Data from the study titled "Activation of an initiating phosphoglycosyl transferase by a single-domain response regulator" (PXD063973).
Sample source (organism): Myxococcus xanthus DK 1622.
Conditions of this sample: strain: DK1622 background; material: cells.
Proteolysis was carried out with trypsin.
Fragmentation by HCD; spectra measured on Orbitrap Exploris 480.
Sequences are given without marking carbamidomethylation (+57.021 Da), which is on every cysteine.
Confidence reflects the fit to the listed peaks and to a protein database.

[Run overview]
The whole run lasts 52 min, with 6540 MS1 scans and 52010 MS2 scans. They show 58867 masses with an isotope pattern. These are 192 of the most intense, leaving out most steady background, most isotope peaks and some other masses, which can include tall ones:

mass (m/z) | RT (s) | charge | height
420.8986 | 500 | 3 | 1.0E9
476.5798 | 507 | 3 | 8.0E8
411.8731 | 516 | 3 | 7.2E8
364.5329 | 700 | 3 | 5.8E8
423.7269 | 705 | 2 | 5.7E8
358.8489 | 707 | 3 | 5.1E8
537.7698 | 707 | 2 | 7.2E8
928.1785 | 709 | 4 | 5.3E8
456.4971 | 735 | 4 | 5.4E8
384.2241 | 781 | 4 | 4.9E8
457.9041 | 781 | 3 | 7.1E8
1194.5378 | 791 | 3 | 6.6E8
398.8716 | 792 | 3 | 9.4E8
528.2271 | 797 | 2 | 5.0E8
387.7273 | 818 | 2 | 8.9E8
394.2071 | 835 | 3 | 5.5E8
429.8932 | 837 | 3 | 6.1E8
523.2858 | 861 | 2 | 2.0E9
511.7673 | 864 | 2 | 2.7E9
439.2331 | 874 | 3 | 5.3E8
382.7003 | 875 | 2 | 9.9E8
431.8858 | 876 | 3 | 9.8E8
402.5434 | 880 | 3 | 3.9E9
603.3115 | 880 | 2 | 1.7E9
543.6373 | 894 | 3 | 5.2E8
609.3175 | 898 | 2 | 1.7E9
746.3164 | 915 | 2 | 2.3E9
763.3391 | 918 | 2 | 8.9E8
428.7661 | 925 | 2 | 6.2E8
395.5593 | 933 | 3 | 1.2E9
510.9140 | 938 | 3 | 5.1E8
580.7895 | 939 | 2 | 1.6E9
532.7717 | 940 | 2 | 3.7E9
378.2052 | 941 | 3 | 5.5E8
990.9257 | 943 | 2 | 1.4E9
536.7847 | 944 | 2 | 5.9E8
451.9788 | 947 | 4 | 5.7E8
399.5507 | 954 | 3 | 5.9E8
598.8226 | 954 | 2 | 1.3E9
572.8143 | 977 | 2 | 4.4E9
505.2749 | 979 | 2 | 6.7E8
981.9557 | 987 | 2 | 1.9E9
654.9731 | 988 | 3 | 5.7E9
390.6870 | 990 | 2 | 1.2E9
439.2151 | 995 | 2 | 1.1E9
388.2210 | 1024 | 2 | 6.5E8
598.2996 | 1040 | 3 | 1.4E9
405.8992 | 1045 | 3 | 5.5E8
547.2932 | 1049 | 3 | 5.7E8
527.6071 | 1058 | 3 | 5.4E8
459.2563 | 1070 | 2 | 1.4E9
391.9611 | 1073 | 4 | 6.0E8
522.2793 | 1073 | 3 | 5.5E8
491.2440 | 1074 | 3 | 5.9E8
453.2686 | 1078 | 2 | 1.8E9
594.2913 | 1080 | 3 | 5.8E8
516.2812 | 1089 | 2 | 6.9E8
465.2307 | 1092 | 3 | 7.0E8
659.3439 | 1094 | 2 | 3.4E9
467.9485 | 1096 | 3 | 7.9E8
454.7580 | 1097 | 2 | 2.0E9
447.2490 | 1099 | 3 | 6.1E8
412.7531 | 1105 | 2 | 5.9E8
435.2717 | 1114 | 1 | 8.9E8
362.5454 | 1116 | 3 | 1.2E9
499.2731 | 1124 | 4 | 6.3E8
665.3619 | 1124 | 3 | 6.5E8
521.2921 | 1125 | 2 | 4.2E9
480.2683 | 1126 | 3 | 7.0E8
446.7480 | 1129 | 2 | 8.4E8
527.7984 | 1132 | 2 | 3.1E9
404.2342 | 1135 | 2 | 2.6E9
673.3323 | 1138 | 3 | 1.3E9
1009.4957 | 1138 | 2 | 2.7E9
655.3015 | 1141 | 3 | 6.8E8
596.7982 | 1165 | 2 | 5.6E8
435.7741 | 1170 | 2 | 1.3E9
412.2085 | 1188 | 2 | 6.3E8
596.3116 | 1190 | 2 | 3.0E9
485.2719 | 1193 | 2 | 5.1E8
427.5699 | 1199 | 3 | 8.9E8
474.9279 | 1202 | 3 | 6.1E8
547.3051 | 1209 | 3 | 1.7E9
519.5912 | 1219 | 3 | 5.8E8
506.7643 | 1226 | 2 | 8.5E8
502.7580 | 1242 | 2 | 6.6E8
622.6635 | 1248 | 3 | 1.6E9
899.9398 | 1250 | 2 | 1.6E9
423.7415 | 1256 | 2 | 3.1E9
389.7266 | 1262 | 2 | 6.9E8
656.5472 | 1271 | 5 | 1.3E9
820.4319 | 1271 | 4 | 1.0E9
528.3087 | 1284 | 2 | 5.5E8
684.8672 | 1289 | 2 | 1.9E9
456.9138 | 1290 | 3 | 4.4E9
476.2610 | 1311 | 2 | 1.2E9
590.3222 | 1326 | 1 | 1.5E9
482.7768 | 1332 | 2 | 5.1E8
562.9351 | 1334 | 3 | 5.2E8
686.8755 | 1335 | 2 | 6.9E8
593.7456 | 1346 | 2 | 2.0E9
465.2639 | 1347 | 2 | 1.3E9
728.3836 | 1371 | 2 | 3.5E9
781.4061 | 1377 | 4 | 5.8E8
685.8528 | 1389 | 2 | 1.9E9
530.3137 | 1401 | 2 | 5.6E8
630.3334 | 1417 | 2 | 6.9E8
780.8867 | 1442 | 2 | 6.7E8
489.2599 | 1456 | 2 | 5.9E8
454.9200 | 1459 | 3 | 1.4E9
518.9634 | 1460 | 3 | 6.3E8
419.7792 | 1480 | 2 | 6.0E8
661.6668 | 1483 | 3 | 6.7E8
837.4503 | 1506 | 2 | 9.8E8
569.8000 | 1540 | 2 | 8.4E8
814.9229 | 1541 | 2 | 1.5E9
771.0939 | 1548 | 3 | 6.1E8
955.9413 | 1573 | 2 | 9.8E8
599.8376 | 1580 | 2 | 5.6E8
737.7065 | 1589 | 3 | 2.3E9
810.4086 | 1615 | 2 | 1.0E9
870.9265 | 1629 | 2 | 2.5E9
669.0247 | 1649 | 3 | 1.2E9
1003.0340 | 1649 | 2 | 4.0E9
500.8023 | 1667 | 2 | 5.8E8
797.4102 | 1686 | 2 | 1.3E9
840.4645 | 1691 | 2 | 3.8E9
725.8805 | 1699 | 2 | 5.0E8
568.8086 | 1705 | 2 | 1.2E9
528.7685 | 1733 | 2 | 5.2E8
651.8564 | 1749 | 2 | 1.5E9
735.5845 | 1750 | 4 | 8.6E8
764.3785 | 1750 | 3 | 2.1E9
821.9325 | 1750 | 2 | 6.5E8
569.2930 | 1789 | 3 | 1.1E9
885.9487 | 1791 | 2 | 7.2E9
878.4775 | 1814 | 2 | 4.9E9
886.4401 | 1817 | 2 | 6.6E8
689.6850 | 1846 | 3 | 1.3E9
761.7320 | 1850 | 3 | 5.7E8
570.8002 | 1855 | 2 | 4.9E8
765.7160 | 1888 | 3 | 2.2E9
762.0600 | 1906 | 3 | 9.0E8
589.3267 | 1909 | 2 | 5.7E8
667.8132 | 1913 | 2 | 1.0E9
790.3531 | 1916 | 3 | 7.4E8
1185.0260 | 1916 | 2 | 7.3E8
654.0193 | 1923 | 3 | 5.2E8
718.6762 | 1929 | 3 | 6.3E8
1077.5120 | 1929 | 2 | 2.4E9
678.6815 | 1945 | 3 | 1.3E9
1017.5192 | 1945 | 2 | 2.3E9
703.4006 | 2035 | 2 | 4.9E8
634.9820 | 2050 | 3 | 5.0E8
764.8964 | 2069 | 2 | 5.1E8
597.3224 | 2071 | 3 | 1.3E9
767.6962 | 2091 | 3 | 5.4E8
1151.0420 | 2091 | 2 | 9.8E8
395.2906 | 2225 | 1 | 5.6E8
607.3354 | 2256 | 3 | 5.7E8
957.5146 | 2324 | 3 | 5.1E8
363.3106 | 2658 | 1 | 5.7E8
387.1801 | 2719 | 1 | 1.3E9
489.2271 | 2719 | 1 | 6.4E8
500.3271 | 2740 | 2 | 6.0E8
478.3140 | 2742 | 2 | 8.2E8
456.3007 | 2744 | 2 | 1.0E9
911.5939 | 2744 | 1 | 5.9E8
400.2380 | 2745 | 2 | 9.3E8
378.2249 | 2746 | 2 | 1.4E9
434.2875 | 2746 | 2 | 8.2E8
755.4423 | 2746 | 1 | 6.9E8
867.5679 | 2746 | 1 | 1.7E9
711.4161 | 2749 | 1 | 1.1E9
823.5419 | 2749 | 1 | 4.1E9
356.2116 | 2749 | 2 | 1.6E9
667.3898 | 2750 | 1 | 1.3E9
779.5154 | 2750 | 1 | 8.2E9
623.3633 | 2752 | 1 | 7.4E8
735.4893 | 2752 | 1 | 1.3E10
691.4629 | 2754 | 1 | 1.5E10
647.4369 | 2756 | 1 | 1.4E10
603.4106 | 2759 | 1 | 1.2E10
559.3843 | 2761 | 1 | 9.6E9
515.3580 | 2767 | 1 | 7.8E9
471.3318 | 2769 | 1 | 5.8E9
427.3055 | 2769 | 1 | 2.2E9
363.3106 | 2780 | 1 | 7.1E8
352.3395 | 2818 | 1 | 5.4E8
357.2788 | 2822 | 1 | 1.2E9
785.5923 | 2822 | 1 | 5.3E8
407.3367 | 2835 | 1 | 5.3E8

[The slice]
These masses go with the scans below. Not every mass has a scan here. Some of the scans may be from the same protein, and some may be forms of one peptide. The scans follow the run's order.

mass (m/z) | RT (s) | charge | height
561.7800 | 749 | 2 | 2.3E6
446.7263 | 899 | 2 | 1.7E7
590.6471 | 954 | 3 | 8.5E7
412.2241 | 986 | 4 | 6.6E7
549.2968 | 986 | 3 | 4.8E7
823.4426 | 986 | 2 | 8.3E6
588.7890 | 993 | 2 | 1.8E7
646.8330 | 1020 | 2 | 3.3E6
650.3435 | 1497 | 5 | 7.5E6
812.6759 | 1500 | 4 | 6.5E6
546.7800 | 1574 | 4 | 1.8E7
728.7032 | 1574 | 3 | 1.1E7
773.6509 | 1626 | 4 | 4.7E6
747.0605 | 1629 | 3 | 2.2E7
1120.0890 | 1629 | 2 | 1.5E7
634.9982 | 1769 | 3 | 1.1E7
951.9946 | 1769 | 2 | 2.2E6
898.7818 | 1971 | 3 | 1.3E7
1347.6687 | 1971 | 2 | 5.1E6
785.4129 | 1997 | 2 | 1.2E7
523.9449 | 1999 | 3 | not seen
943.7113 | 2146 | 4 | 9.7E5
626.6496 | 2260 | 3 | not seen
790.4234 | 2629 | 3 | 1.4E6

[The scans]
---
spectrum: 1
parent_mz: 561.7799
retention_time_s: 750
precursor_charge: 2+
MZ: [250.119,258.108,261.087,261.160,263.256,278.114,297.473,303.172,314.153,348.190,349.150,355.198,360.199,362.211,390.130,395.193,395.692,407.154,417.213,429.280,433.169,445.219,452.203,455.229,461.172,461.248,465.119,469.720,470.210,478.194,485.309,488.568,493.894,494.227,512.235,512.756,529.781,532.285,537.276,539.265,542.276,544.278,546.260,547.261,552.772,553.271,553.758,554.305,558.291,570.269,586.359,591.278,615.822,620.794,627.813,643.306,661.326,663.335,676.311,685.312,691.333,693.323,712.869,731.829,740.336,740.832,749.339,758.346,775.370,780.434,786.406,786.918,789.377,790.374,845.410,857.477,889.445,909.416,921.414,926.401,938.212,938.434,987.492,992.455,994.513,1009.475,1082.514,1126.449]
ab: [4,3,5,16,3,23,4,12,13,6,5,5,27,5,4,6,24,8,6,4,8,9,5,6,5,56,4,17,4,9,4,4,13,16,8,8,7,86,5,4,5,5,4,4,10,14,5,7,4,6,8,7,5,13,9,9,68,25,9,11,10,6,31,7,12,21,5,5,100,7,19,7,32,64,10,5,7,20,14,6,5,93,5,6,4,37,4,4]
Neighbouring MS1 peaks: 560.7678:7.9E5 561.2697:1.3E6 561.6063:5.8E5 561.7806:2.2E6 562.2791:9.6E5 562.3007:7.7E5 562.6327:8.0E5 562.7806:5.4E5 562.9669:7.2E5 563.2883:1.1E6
Putative peptide: LAYNEATGGAR
Posterior probability: 0.99
Next best: none found
Source protein: Rhs element Vgr family protein (MXAN_5573, Q1D0W1)
Peak identities: y4 (360.20), y5 (461.25), y6 (532.29), y7 (661.33), y8 (775.37), y9 (938.43), y9++ (469.72), y10 (1009.48), b3 (348.19), b5 (591.28), y8-NH3 (758.35), y9-NH3 (921.41), y10-NH3 (992.46), prec-H2O++ (552.77), prec-NH3++ (553.27), internal YN-CO (250.12), internal YN (278.11), internal AYN (349.15), internal YNE (407.15), internal AYNE (478.19)

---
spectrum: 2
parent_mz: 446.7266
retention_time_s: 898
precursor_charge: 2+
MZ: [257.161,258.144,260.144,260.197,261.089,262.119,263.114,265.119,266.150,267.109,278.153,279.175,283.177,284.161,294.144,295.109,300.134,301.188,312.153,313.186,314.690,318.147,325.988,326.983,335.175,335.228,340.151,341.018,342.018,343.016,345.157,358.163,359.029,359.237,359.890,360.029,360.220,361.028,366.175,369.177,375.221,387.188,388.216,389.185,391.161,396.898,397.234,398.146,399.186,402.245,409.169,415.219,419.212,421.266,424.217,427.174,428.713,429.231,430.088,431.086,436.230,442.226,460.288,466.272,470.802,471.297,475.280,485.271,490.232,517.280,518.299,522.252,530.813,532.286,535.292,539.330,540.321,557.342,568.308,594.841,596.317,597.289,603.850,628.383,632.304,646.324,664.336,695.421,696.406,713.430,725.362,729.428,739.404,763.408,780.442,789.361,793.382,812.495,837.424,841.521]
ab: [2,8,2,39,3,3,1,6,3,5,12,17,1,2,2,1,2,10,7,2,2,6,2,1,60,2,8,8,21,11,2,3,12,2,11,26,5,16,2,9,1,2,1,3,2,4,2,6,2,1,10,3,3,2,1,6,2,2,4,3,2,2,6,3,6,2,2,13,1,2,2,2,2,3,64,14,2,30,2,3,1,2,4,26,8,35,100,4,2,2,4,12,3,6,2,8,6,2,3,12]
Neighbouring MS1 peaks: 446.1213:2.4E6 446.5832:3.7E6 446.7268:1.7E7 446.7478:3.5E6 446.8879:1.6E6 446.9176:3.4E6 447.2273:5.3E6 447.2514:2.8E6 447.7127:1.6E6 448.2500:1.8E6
Putative peptide: EVESLGMK
Posterior probability: 0.80
Next best: none found
Source protein: Rhs element Vgr family protein (MXAN_5573, Q1D0W1), if the peptide is right
Peak identities: y2 (278.15), y3 (335.18), y5 (535.29), y6 (664.34), y7 (763.41), b3 (358.16), y2-H2O (260.14), y3-NH3 (318.15), y5-H2O (517.28), y6-H2O (646.32), b3-H2O (340.15), b6-H2O (597.29), internal SLG (258.14), internal ESLG (387.19), internal SLGM (389.19)

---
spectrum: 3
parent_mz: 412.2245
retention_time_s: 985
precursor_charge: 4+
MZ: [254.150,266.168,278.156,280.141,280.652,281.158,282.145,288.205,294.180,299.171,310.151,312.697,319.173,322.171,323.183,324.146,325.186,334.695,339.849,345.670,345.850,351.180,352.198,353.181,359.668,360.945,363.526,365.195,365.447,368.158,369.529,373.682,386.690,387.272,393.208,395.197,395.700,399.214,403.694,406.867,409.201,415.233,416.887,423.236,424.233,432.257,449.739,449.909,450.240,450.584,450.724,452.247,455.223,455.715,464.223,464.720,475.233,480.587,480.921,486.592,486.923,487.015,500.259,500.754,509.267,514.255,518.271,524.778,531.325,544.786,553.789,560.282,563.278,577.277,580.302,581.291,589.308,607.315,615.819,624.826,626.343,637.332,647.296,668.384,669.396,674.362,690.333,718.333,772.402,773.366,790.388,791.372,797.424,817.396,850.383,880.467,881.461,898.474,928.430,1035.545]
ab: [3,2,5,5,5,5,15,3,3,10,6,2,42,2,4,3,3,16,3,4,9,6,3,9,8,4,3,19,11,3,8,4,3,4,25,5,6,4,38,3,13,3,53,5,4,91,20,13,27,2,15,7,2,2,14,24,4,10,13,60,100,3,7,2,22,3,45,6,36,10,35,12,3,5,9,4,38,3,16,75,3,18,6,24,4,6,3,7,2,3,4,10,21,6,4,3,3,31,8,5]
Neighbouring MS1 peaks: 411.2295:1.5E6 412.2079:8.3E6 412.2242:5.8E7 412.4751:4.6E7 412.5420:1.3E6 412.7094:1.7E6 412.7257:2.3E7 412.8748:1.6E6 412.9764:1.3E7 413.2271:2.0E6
Putative peptide: GLQVAAAHTEHVLGSR
Posterior probability: 0.99
Next best: none found
Source protein: Rhs element Vgr family protein (MXAN_5573, Q1D0W1)
Peak identities: y3 (319.17), y4 (432.26), y5 (531.33), y5++ (266.17), y6 (668.38), y6++ (334.70), y7 (797.42), y7++ (399.21), y8 (898.47), y8++ (449.74), y9++ (518.27), y9+++ (345.85), y10++ (553.79), y10+++ (369.53), y11++ (589.31), y11+++ (393.21), y12++ (624.83), y12+++ (416.89), y13++ (674.36), y13+++ (449.91), b3 (299.17), y4-NH3 (415.23), y8-H2O (880.47), y9-H2O++ (509.27), y10-H2O++ (544.79), y11-H2O++ (580.30), y12-H2O++ (615.82), b3-H2O (281.16), b3-NH3 (282.15), b5-NH3 (452.25), internal AAH (280.14), internal AHT (310.15), internal AAAH (351.18), internal HTE (368.16)

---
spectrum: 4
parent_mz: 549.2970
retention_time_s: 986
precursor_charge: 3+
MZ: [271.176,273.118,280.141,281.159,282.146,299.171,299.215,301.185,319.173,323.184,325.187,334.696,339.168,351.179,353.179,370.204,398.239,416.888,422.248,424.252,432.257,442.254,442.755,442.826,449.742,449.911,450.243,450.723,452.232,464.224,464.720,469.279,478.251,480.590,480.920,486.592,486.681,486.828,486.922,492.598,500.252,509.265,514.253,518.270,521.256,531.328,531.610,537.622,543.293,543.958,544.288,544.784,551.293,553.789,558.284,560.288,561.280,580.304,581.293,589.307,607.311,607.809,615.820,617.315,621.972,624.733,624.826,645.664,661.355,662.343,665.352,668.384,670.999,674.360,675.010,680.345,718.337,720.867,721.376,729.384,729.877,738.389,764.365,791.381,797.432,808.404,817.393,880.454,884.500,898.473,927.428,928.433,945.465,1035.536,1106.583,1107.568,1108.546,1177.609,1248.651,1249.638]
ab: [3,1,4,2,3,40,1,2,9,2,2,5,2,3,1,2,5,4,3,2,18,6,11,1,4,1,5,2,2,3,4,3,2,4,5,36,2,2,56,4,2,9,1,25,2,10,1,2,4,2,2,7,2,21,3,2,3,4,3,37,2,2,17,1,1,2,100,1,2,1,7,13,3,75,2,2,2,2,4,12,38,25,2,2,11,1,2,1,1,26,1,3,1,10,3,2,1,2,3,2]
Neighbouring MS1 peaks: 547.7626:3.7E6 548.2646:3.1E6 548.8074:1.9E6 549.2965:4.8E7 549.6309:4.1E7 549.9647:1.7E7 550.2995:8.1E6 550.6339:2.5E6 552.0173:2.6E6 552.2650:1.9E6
Same neutral mass as scan 3, in a different charge state and at about the same time. Shared peaks include that scan's y8, y8++, y9++, y10++, y11++, y12++, y13++ and y13+++.
Putative peptide: GLQVAAAHTEHVLGSR
Posterior probability: 0.99
Next best: none found
Source protein: Rhs element Vgr family protein (MXAN_5573, Q1D0W1)
Peak identities: y3 (319.17), y4 (432.26), y5 (531.33), y6 (668.38), y6++ (334.70), y7 (797.43), y8 (898.47), y8++ (449.74), y9 (1035.54), y9++ (518.27), y10++ (553.79), y11 (1177.61), y11++ (589.31), y12 (1248.65), y12++ (624.83), y13++ (674.36), y13+++ (449.91), y14++ (738.39), y14+++ (492.60), b3 (299.17), b4 (398.24), b5 (469.28), b11++ (558.28), y9-H2O++ (509.27), y10-H2O++ (544.78), y11-H2O++ (580.30), y12-H2O++ (615.82), y13-H2O++ (665.35), y14-H2O++ (729.38), y14-NH3++ (729.88), b3-H2O (281.16), b3-NH3 (282.15), a3 (271.18), prec-H2O+++ (543.29), internal AAH (280.14), internal AAAH (351.18)

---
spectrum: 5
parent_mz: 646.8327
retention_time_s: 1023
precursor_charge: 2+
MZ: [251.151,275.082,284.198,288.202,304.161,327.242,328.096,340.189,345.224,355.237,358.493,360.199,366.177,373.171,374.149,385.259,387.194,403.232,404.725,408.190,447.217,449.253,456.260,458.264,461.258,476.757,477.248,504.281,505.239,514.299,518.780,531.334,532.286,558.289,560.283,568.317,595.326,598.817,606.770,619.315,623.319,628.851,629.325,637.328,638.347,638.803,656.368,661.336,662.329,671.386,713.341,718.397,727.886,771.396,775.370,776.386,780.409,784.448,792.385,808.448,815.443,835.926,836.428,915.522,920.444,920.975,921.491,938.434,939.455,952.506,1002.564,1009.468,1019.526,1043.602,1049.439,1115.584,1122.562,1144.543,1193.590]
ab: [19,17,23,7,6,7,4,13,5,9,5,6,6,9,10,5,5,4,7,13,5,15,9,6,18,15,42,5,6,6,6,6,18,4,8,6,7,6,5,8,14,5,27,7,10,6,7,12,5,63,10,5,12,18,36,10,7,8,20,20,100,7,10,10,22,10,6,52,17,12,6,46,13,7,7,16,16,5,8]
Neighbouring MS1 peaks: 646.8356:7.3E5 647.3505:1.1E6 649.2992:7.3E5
Relative to scan 1, the neutral mass is about 170.11 Da heavier. Shared peaks include scan 1's y4, y6, y7, y8, y9 and y10.
Putative peptide: VALAYNEATGGAR
Posterior probability: 0.99
Next best: none found
Source protein: Rhs element Vgr family protein (MXAN_5573, Q1D0W1)
Peak identities: y4 (360.20), y6 (532.29), y7 (661.34), y8 (775.37), y9 (938.43), y10 (1009.47), y10++ (505.24), y11 (1122.56), y12 (1193.59), b3 (284.20), b4 (355.24), a4 (327.24)

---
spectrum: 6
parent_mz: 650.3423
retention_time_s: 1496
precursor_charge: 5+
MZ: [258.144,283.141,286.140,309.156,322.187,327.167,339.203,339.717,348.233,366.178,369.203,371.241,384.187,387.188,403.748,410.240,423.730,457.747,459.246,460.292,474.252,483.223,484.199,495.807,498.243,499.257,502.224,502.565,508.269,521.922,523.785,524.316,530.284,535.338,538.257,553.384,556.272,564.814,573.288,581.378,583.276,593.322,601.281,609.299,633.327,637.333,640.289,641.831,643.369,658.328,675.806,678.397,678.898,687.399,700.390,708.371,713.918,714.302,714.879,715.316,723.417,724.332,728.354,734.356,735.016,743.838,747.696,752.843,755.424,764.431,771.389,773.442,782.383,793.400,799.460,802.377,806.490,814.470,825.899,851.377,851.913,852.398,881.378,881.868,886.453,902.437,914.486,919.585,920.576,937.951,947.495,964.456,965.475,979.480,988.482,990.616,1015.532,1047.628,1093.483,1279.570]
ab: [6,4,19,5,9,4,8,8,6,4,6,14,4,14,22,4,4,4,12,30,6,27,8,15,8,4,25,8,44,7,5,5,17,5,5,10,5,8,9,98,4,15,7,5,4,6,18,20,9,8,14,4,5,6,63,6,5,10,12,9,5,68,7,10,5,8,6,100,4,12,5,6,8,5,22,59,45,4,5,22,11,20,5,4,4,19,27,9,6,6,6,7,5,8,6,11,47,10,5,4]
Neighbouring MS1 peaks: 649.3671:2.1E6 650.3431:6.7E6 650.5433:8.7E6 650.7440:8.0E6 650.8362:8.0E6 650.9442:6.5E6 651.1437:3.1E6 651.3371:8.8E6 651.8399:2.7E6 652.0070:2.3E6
Putative peptide: RLTPLPQLAGPQTATVVGPAGEEIHTDEHGR
Posterior probability: 0.99
Next best: none found
Source protein: Rhs element Vgr family protein (MXAN_5573, Q1D0W1)
Peak identities: y3 (369.20), y4 (498.24), y7 (851.38), y8 (964.46), y11 (1279.57), y11++ (640.29), y12++ (675.81), y13++ (724.33), y13+++ (483.22), y14++ (752.84), y15++ (802.38), y16++ (851.91), y17++ (902.44), y18++ (937.95), y19++ (988.48), y21+++ (734.36), b3 (371.24), b5 (581.38), b6++ (339.72), b7 (806.49), b7++ (403.75), b8++ (460.29), b9 (990.62), b9++ (495.81), b10 (1047.63), b10++ (524.32), b13++ (687.40), b15++ (773.44), y9-H2O++ (538.26), y14-H2O++ (743.84), y19-H2O++ (979.48), b13-H2O++ (678.40), b14-H2O++ (713.92), b15-H2O++ (764.43), b16-NH3++ (814.47), a5 (553.38), internal GPQ (283.14), internal PQT-H2O (309.16), internal PQT (327.17), internal LPQ (339.20), internal GPQT (384.19), internal PQLA (410.24), b13-H2O++ isotope (678.90)

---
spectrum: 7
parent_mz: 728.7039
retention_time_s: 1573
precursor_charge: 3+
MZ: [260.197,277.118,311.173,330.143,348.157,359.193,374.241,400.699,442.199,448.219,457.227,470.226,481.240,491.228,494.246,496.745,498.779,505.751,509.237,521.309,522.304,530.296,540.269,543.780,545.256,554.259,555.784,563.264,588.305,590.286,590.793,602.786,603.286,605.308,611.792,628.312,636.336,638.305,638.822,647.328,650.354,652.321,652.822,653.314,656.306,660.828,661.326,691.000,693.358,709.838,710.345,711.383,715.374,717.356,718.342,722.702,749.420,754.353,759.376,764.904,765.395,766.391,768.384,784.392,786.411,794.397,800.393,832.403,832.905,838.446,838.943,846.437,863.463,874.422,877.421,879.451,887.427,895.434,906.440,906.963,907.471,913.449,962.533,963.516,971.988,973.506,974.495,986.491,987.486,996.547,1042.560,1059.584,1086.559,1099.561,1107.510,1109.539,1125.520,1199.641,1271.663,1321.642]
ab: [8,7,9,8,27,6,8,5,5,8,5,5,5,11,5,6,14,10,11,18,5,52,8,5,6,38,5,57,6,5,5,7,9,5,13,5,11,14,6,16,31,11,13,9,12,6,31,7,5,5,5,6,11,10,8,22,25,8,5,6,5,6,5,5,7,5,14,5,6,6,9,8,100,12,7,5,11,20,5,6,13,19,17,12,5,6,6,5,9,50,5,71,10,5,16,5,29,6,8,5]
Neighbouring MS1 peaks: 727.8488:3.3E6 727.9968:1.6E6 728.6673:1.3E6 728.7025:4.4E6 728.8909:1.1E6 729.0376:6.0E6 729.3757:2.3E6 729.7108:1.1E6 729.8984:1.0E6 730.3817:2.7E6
Putative peptide: ELEHFKEPDPVNVEFNLK
Posterior probability: 0.99
Next best: none found
Source protein: Rhs element Vgr family protein (MXAN_5573, Q1D0W1)
Peak identities: y2 (260.20), y3 (374.24), y4 (521.31), y5 (650.35), y6 (749.42), y7 (863.46), y8 (962.53), y9 (1059.58), y9++ (530.30), y11 (1271.66), y11++ (636.34), y13++ (764.90), y14++ (838.45), y15++ (906.96), b4 (509.24), b5 (656.31), b7 (913.45), b7++ (457.23), b8++ (505.75), b9 (1125.52), b9++ (563.26), b10++ (611.79), b11 (1321.64), b11++ (661.33), b12++ (718.34), b14++ (832.40), y7-NH3 (846.44), y9-NH3 (1042.56), b4-H2O (491.23), b6-H2O (766.39), b7-H2O (895.43), b7-H2O++ (448.22), b8-H2O++ (496.75), b9-H2O (1107.51), b9-H2O++ (554.26), b10-H2O++ (602.79), b11-H2O++ (652.32), b12-NH3++ (709.84), a4 (481.24), a5 (628.31), prec-H2O+++ (722.70), internal EF (277.12), internal PVN (311.17), internal KEPD (470.23), b10-H2O++ isotope (603.29), b11-H2O++ isotope (652.82), b12-NH3++ isotope (710.35), b14++ isotope (832.91), y14++ isotope (838.94), y15++ isotope (907.47)

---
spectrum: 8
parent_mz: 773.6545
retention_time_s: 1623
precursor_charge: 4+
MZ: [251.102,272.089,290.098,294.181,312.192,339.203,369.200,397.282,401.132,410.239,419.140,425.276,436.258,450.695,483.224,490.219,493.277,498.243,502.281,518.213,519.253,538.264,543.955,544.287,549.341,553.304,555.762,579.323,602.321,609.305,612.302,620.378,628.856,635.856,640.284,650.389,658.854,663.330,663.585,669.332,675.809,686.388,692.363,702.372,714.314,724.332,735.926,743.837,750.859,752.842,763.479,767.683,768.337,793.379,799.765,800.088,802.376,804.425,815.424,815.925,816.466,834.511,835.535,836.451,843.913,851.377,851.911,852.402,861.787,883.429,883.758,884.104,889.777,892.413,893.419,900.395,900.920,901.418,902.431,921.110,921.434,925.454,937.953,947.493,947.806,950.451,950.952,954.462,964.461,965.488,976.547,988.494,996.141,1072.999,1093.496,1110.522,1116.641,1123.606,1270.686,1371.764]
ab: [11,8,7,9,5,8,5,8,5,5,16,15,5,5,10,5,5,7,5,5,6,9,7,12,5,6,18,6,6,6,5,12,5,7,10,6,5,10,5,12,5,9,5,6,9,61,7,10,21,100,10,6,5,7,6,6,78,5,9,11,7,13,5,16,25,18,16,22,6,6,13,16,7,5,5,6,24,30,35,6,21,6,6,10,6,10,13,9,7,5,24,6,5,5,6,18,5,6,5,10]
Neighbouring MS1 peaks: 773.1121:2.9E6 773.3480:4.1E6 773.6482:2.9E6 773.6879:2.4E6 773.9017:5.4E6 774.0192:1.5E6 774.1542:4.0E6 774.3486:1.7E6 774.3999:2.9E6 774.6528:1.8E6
Compared with scan 6, the neutral mass is about 156.09 Da lighter. Recurring here: scan 6's y12++, y13++, y13+++, y14++, y15++, y16++, y17++ and y18++. Shifted by that mass: that scan's b7 to 650.39 (b6 here), b9 to 834.51 (b8 here).
Putative peptide: LTPLPQLAGPQTATVVGPAGEEIHTDEHGR
Posterior probability: 0.90
Next best: none found
Source protein: Rhs element Vgr family protein (MXAN_5573, Q1D0W1)
Peak identities: y3 (369.20), y4 (498.24), y6 (714.31), y7 (851.38), y8 (964.46), y9 (1093.50), y11++ (640.28), y12++ (675.81), y13++ (724.33), y13+++ (483.22), y14++ (752.84), y15++ (802.38), y16++ (851.91), y17++ (902.43), y18++ (937.95), y26+++ (889.78), b3 (312.19), b4 (425.28), b6 (650.39), b7 (763.48), b8 (834.51), b11 (1116.64), y14-H2O++ (743.84), y15-H2O++ (793.38), b3-H2O (294.18), b14-H2O (1371.76), a4 (397.28), internal LPQ (339.20), internal PQLA (410.24), internal PLPQ (436.26), internal PLPQL (549.34), internal PLPQLA (620.38)
Apparently also in the isolation window: SSDEVNWYNLPIHEDGSEAR, 3+, precursor 773.35. Ions: b3 (290.10), b4 (419.14), b5 (518.21), y5 (519.25), y10 (1110.52)

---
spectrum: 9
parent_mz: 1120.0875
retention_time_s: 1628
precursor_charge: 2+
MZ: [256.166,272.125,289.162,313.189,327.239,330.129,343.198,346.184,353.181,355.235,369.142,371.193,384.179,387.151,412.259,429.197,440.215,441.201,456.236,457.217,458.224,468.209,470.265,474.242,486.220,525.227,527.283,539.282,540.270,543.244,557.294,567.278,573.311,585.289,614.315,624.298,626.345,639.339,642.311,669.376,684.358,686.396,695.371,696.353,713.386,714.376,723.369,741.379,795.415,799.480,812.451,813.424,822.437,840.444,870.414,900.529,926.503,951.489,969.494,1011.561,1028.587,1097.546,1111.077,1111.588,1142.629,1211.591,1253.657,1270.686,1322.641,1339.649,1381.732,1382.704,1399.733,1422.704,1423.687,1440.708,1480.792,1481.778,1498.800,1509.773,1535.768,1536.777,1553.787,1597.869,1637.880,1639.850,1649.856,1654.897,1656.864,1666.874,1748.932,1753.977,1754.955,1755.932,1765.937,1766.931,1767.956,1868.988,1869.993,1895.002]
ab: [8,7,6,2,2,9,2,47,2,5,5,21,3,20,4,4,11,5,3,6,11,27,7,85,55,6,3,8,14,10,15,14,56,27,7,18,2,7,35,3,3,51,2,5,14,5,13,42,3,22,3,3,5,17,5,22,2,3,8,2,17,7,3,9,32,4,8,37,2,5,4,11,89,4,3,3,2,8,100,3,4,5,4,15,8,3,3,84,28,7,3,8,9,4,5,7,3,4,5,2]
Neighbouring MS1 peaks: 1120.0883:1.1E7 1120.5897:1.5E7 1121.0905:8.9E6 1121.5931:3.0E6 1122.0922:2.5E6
Putative peptide: VGVDDVGVVEQNQTLLVQGNR
Posterior probability: 0.99
Next best: none found
Source protein: Rhs element Vgr family protein (MXAN_5573, Q1D0W1)
Peak identities: y2 (289.16), y3 (346.18), y4 (474.24), y5 (573.31), y6 (686.40), y7 (799.48), y8 (900.53), y9 (1028.59), y10 (1142.63), y11 (1270.69), y12 (1399.73), y13 (1498.80), y14 (1597.87), y15 (1654.90), y17 (1868.99), b3 (256.17), b4 (371.19), b5 (486.22), b6 (585.29), b7 (642.31), b8 (741.38), b9 (840.44), b10 (969.49), b11 (1097.55), b12 (1211.59), b13 (1339.65), b14 (1440.71), b15 (1553.79), b16 (1666.87), b17 (1765.94), y4-NH3 (457.22), y9-NH3 (1011.56), y11-NH3 (1253.66), y12-H2O (1381.73), y12-NH3 (1382.70), y13-H2O (1480.79), y13-NH3 (1481.78), b4-H2O (353.18), b5-H2O (468.21), b6-H2O (567.28), b7-H2O (624.30), b8-H2O (723.37), b9-H2O (822.44), b10-H2O (951.49), b15-H2O (1535.77), a4 (343.20), a5 (458.22), a6 (557.29), a7 (614.32), a8 (713.39), a9 (812.45), prec-H2O++ (1111.08), internal GVD (272.13), internal VDD (330.13), internal VGVV (355.24), internal GVDD (387.15), internal VDDV (429.20), b15-H2O isotope (1536.78), b17 isotope (1766.93), y17 isotope (1869.99)

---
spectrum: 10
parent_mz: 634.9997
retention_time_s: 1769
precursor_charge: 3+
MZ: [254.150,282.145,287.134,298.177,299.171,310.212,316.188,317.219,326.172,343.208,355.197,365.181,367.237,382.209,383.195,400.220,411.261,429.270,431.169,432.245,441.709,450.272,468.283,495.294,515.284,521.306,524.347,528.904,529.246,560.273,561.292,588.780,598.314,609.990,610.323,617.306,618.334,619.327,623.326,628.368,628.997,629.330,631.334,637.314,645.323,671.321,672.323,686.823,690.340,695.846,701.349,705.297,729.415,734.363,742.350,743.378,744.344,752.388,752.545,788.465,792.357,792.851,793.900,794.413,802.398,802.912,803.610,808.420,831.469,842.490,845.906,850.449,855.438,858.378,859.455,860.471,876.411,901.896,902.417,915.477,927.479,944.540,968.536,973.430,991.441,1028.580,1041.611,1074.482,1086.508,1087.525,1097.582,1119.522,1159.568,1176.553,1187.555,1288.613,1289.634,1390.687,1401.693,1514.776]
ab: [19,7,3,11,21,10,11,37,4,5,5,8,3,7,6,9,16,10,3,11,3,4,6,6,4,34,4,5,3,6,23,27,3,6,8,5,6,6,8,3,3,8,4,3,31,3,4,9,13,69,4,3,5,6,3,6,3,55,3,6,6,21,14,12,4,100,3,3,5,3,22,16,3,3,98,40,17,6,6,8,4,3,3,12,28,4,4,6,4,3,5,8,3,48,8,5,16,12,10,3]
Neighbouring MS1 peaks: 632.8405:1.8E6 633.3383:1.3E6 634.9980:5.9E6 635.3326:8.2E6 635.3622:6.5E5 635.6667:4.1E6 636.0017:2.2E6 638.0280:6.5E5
Putative peptide: GQLTLTIGKDWEEDIGK
Posterior probability: 0.99
Next best: none found
Source protein: Rhs element Vgr family protein (MXAN_5573, Q1D0W1)
Peak identities: y3 (317.22), y4 (432.25), y5 (561.29), y7 (876.41), y8 (991.44), y9++ (560.27), y10 (1176.55), y10++ (588.78), y11 (1289.63), y11++ (645.32), y12 (1390.69), y12++ (695.85), y13++ (752.39), y14++ (802.91), y15++ (859.46), b3 (299.17), b4 (400.22), y6-H2O (672.32), y8-H2O (973.43), y13-H2O++ (743.38), y15-H2O++ (850.45), b3-NH3 (282.15), b4-H2O (382.21), b4-NH3 (383.20), b5-H2O (495.29), prec-H2O+++ (629.00), internal TLT-H2O (298.18), internal TLT (316.19), internal LTLT (429.27)

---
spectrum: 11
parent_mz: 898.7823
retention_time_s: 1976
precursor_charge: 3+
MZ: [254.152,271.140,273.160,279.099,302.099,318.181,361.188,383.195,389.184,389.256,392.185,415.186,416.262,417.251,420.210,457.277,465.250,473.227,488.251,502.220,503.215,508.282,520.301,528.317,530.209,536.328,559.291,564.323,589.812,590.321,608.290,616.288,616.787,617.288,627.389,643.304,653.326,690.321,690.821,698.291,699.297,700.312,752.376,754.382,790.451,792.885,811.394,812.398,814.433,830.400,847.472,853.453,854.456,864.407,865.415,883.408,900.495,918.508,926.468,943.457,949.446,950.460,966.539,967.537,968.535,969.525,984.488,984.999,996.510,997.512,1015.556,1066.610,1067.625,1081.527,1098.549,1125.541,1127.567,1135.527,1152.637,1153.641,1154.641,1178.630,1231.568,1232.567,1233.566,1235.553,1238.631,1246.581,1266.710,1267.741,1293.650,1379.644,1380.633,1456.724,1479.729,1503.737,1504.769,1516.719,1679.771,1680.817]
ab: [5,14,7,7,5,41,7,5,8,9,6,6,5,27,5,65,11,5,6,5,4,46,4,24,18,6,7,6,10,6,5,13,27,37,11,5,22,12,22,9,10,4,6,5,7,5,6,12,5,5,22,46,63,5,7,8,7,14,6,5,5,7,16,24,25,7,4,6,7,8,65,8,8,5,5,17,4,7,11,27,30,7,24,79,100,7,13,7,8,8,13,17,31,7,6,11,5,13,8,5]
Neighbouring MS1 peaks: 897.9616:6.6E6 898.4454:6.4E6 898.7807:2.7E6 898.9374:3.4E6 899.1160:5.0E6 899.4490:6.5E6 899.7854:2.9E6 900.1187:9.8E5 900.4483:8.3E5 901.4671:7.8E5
Putative peptide: AQAPEGVTELELYDYPAGYVAPGVGK
Posterior probability: 0.99
Next best: none found
Source protein: Rhs element Vgr family protein (MXAN_5573, Q1D0W1)
Peak identities: y5 (457.28), y6 (528.32), y7 (627.39), y8 (790.45), y9 (847.47), y10 (918.51), y11 (1015.56), y11++ (508.28), y12 (1178.63), y12++ (589.81), y13 (1293.65), y14 (1456.72), b3 (271.14), b7 (653.33), b8 (754.38), b9 (883.41), b10 (996.51), b11 (1125.54), b12 (1238.63), b14 (1516.72), b15 (1679.77), y16-H2O (1680.82), b9-H2O (865.42), internal PGV (254.15), internal PEGV (383.20), internal YPAG (389.18), internal LYD (392.19), internal TELE (473.23), internal PAGYV (488.25), internal PAGYVA (559.29), b10 isotope (997.51)
Apparently also in the isolation window: DIDDAISVLPAGPDGALR, 2+, precursor 897.97. Ions: y4 (416.26), b5 (530.21), y9 (853.45), y10 (966.54), y12 (1152.64)

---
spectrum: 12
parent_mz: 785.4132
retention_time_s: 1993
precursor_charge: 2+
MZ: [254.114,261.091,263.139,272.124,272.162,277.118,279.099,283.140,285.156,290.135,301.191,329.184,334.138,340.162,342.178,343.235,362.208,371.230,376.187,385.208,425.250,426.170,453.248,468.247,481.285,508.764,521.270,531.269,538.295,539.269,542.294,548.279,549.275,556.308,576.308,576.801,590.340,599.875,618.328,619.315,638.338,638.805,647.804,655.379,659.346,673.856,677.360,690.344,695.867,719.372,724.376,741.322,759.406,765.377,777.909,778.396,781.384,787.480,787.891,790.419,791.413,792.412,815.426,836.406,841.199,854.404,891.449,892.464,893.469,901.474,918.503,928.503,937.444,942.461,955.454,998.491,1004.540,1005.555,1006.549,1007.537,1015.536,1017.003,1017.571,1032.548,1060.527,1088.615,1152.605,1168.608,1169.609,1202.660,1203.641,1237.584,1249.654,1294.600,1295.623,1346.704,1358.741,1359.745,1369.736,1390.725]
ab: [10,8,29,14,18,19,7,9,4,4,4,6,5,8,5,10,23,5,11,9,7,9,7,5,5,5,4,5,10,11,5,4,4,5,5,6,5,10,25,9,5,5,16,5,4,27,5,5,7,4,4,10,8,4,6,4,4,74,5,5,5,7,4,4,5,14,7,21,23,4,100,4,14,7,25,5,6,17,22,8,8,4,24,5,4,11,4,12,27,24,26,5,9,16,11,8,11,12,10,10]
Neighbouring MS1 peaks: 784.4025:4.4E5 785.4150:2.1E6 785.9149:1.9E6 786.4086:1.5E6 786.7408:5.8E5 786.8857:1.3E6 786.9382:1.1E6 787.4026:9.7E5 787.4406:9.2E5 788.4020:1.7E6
Putative peptide: TTSLYITEAMAGLAK
Posterior probability: 0.90
Next best: none found
Source protein: Rhs element Vgr family protein (MXAN_5573, Q1D0W1)
Peak identities: y6 (590.34), y8 (790.42), y9 (891.45), y10 (1004.54), b3 (290.14), y4-NH3 (371.23), b3-H2O (272.12), b4-H2O (385.21), b5-H2O (548.28)

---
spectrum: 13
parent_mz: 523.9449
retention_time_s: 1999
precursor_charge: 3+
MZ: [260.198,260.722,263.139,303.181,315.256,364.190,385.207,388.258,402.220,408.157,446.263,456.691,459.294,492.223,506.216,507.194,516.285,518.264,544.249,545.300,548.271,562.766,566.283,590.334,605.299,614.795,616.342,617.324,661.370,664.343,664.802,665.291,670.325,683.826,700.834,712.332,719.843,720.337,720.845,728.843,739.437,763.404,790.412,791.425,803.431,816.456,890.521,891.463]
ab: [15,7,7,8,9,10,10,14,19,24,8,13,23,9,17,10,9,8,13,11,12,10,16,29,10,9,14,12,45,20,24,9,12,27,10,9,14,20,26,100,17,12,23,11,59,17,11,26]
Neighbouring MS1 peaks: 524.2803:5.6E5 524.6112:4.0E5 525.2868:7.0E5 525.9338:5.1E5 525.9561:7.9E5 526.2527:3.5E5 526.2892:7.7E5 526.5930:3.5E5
Same neutral mass as scan 12, at another charge and at about the same time. Shared peaks include that scan's y6, y8 and y9.
Putative peptide: TTSLYITEAMAGLAK
Posterior probability: 0.99
Next best: none found
Source protein: Rhs element Vgr family protein (MXAN_5573, Q1D0W1)
Peak identities: y4 (388.26), y5 (459.29), y6 (590.33), y7 (661.37), y8 (790.41), y9 (891.46), b5 (566.28), b4-H2O (385.21), b5-H2O (548.27), internal SLY (364.19)

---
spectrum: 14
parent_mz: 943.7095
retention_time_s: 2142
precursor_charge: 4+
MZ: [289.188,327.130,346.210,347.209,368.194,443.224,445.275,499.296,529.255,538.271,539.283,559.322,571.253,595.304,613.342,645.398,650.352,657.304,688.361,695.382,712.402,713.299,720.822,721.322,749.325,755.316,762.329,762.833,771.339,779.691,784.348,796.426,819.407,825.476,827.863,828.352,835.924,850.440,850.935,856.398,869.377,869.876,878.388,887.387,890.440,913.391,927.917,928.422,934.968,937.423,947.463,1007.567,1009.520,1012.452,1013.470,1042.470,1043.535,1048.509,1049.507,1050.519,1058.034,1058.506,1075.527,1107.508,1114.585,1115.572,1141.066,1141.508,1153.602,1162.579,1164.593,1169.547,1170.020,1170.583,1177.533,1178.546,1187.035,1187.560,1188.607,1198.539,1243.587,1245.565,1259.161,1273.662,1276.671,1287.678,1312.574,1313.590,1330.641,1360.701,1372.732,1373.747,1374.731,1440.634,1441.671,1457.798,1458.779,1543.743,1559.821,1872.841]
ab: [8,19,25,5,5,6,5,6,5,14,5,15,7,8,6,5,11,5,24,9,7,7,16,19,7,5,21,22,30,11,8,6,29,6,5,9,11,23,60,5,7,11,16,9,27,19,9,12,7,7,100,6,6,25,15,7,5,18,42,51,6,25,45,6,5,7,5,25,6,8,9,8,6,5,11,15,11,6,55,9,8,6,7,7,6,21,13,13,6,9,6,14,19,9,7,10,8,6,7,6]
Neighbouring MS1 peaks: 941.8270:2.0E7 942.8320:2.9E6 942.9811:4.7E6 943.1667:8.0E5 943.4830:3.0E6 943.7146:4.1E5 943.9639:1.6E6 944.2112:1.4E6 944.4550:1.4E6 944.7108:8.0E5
Putative peptide: TTLSHDEEVEGNQTMTVGGNLTGLVLQGAMENVGAAK
Posterior probability: 0.99
Next best: none found
Source protein: Rhs element Vgr family protein (MXAN_5573, Q1D0W1)
Peak identities: y3 (289.19), y4 (346.21), y5 (445.28), y6 (559.32), y7 (688.36), y8 (819.41), y9 (890.44), y10 (947.46), y11 (1075.53), y11++ (538.27), y12 (1188.61), y13 (1287.68), y15 (1457.80), b7 (784.35), b8 (913.39), b9 (1012.45), b10 (1141.51), b10++ (571.25), b11 (1198.54), b12 (1312.57), b13 (1440.63), b13++ (720.82), b14++ (771.34), b16++ (887.39), b17 (1872.84), b21++ (1107.51), y11-NH3 (1058.51), y11-H2O++ (529.26), y12-H2O (1170.58), b14-H2O++ (762.33), b14-NH3++ (762.83), b15-H2O++ (827.86), b15-NH3++ (828.35), b16-H2O++ (878.39), b17-H2O++ (927.92), b17-NH3++ (928.42), b23-H2O++ (1177.53), b13++ isotope (721.32)

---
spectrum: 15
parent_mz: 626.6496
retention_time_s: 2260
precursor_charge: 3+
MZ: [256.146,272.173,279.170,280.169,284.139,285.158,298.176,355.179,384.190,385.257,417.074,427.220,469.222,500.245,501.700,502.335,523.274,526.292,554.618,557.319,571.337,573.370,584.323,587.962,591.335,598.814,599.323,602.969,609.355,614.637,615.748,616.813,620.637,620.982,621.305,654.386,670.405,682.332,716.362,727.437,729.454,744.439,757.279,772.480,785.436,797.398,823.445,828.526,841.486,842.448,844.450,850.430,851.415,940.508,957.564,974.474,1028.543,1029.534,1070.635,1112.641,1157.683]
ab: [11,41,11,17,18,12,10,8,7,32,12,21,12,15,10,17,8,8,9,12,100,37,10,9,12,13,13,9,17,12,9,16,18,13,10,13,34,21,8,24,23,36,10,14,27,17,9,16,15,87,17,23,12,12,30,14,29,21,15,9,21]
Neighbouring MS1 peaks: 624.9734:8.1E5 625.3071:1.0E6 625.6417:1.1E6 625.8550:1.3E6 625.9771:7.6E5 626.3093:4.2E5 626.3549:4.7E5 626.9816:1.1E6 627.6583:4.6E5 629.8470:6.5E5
Putative peptide: VGQPWGGPAWGDVWLPR
Posterior probability: 0.90
Next best: none found
Source protein: Rhs element Vgr family protein (MXAN_5573, Q1D0W1)
Peak identities: y2 (272.17), y3 (385.26), y4 (571.34), y5 (670.41), y6 (785.44), y7 (842.45), y8 (1028.54), y10++ (598.81), y14++ (797.40), b3 (285.16), b7 (682.33), b9 (850.43), prec-NH3+++ (620.98), internal PW-CO (256.15), internal PW (284.14), internal PAW (355.18), internal GQPW (469.22)

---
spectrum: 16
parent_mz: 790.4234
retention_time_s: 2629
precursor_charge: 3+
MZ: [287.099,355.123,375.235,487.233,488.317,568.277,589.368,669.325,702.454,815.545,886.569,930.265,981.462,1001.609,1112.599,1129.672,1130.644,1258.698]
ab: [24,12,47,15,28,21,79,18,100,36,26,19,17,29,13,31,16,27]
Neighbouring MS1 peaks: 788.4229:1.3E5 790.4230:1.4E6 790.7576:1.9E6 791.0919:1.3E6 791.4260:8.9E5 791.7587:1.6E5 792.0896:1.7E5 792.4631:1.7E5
Putative peptide: DGNPIATSELLEQDALLTLSIR
Posterior probability: 0.99
Next best: none found
Source protein: Rhs element Vgr family protein (MXAN_5573, Q1D0W1)
Peak identities: y3 (375.24), y4 (488.32), y5 (589.37), y6 (702.45), y7 (815.55), y8 (886.57), y9 (1001.61), y10 (1129.67), y11 (1258.70), b3 (287.10), b6 (568.28), b7 (669.33), b10-NH3 (981.46)

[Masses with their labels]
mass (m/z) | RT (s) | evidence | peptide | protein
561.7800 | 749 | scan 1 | LAYNEATGGAR | Rhs element Vgr family protein (Q1D0W1)
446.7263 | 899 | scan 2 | EVESLGMK (uncertain) | Rhs element Vgr family protein (Q1D0W1), if the peptide is right
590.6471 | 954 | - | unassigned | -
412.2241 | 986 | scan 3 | GLQVAAAHTEHVLGSR | Rhs element Vgr family protein (Q1D0W1)
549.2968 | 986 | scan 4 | GLQVAAAHTEHVLGSR | Rhs element Vgr family protein (Q1D0W1)
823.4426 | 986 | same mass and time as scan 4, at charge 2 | GLQVAAAHTEHVLGSR | Rhs element Vgr family protein (Q1D0W1)
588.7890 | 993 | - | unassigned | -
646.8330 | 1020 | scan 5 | VALAYNEATGGAR | Rhs element Vgr family protein (Q1D0W1)
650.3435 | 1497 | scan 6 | RLTPLPQLAGPQTATVVGPAGEEIHTDEHGR | Rhs element Vgr family protein (Q1D0W1)
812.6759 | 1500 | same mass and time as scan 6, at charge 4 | RLTPLPQLAGPQTATVVGPAGEEIHTDEHGR | Rhs element Vgr family protein (Q1D0W1)
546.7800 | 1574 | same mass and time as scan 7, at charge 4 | ELEHFKEPDPVNVEFNLK | Rhs element Vgr family protein (Q1D0W1)
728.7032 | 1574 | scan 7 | ELEHFKEPDPVNVEFNLK | Rhs element Vgr family protein (Q1D0W1)
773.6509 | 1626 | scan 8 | LTPLPQLAGPQTATVVGPAGEEIHTDEHGR | Rhs element Vgr family protein (Q1D0W1)
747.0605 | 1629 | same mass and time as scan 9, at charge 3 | VGVDDVGVVEQNQTLLVQGNR | Rhs element Vgr family protein (Q1D0W1)
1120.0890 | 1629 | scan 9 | VGVDDVGVVEQNQTLLVQGNR | Rhs element Vgr family protein (Q1D0W1)
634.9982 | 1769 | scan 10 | GQLTLTIGKDWEEDIGK | Rhs element Vgr family protein (Q1D0W1)
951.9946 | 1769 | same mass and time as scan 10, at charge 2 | GQLTLTIGKDWEEDIGK | Rhs element Vgr family protein (Q1D0W1)
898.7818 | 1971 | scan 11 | AQAPEGVTELELYDYPAGYVAPGVGK | Rhs element Vgr family protein (Q1D0W1)
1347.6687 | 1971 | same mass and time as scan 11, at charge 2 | AQAPEGVTELELYDYPAGYVAPGVGK | Rhs element Vgr family protein (Q1D0W1)
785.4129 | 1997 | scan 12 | TTSLYITEAMAGLAK | Rhs element Vgr family protein (Q1D0W1)
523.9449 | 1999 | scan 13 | TTSLYITEAMAGLAK | Rhs element Vgr family protein (Q1D0W1)
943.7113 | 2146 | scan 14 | TTLSHDEEVEGNQTMTVGGNLTGLVLQGAMENVGAAK | Rhs element Vgr family protein (Q1D0W1)
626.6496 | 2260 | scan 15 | VGQPWGGPAWGDVWLPR | Rhs element Vgr family protein (Q1D0W1)
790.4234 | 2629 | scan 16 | DGNPIATSELLEQDALLTLSIR | Rhs element Vgr family protein (Q1D0W1)

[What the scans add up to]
- Scans 1, 3, 4, 5, 6, 7, 8, 9, 10, 11, 12, 13, 14, 15 and 16: 13 peptides of Rhs element Vgr family protein (MXAN_5573, Q1D0W1). These scans cover residues 47-68, 247-272, 360-390, 413-429, 541-561, 565-601, 613-641, 663-694 and 759-776 of its 833 residues. Scan 2 may belong here too.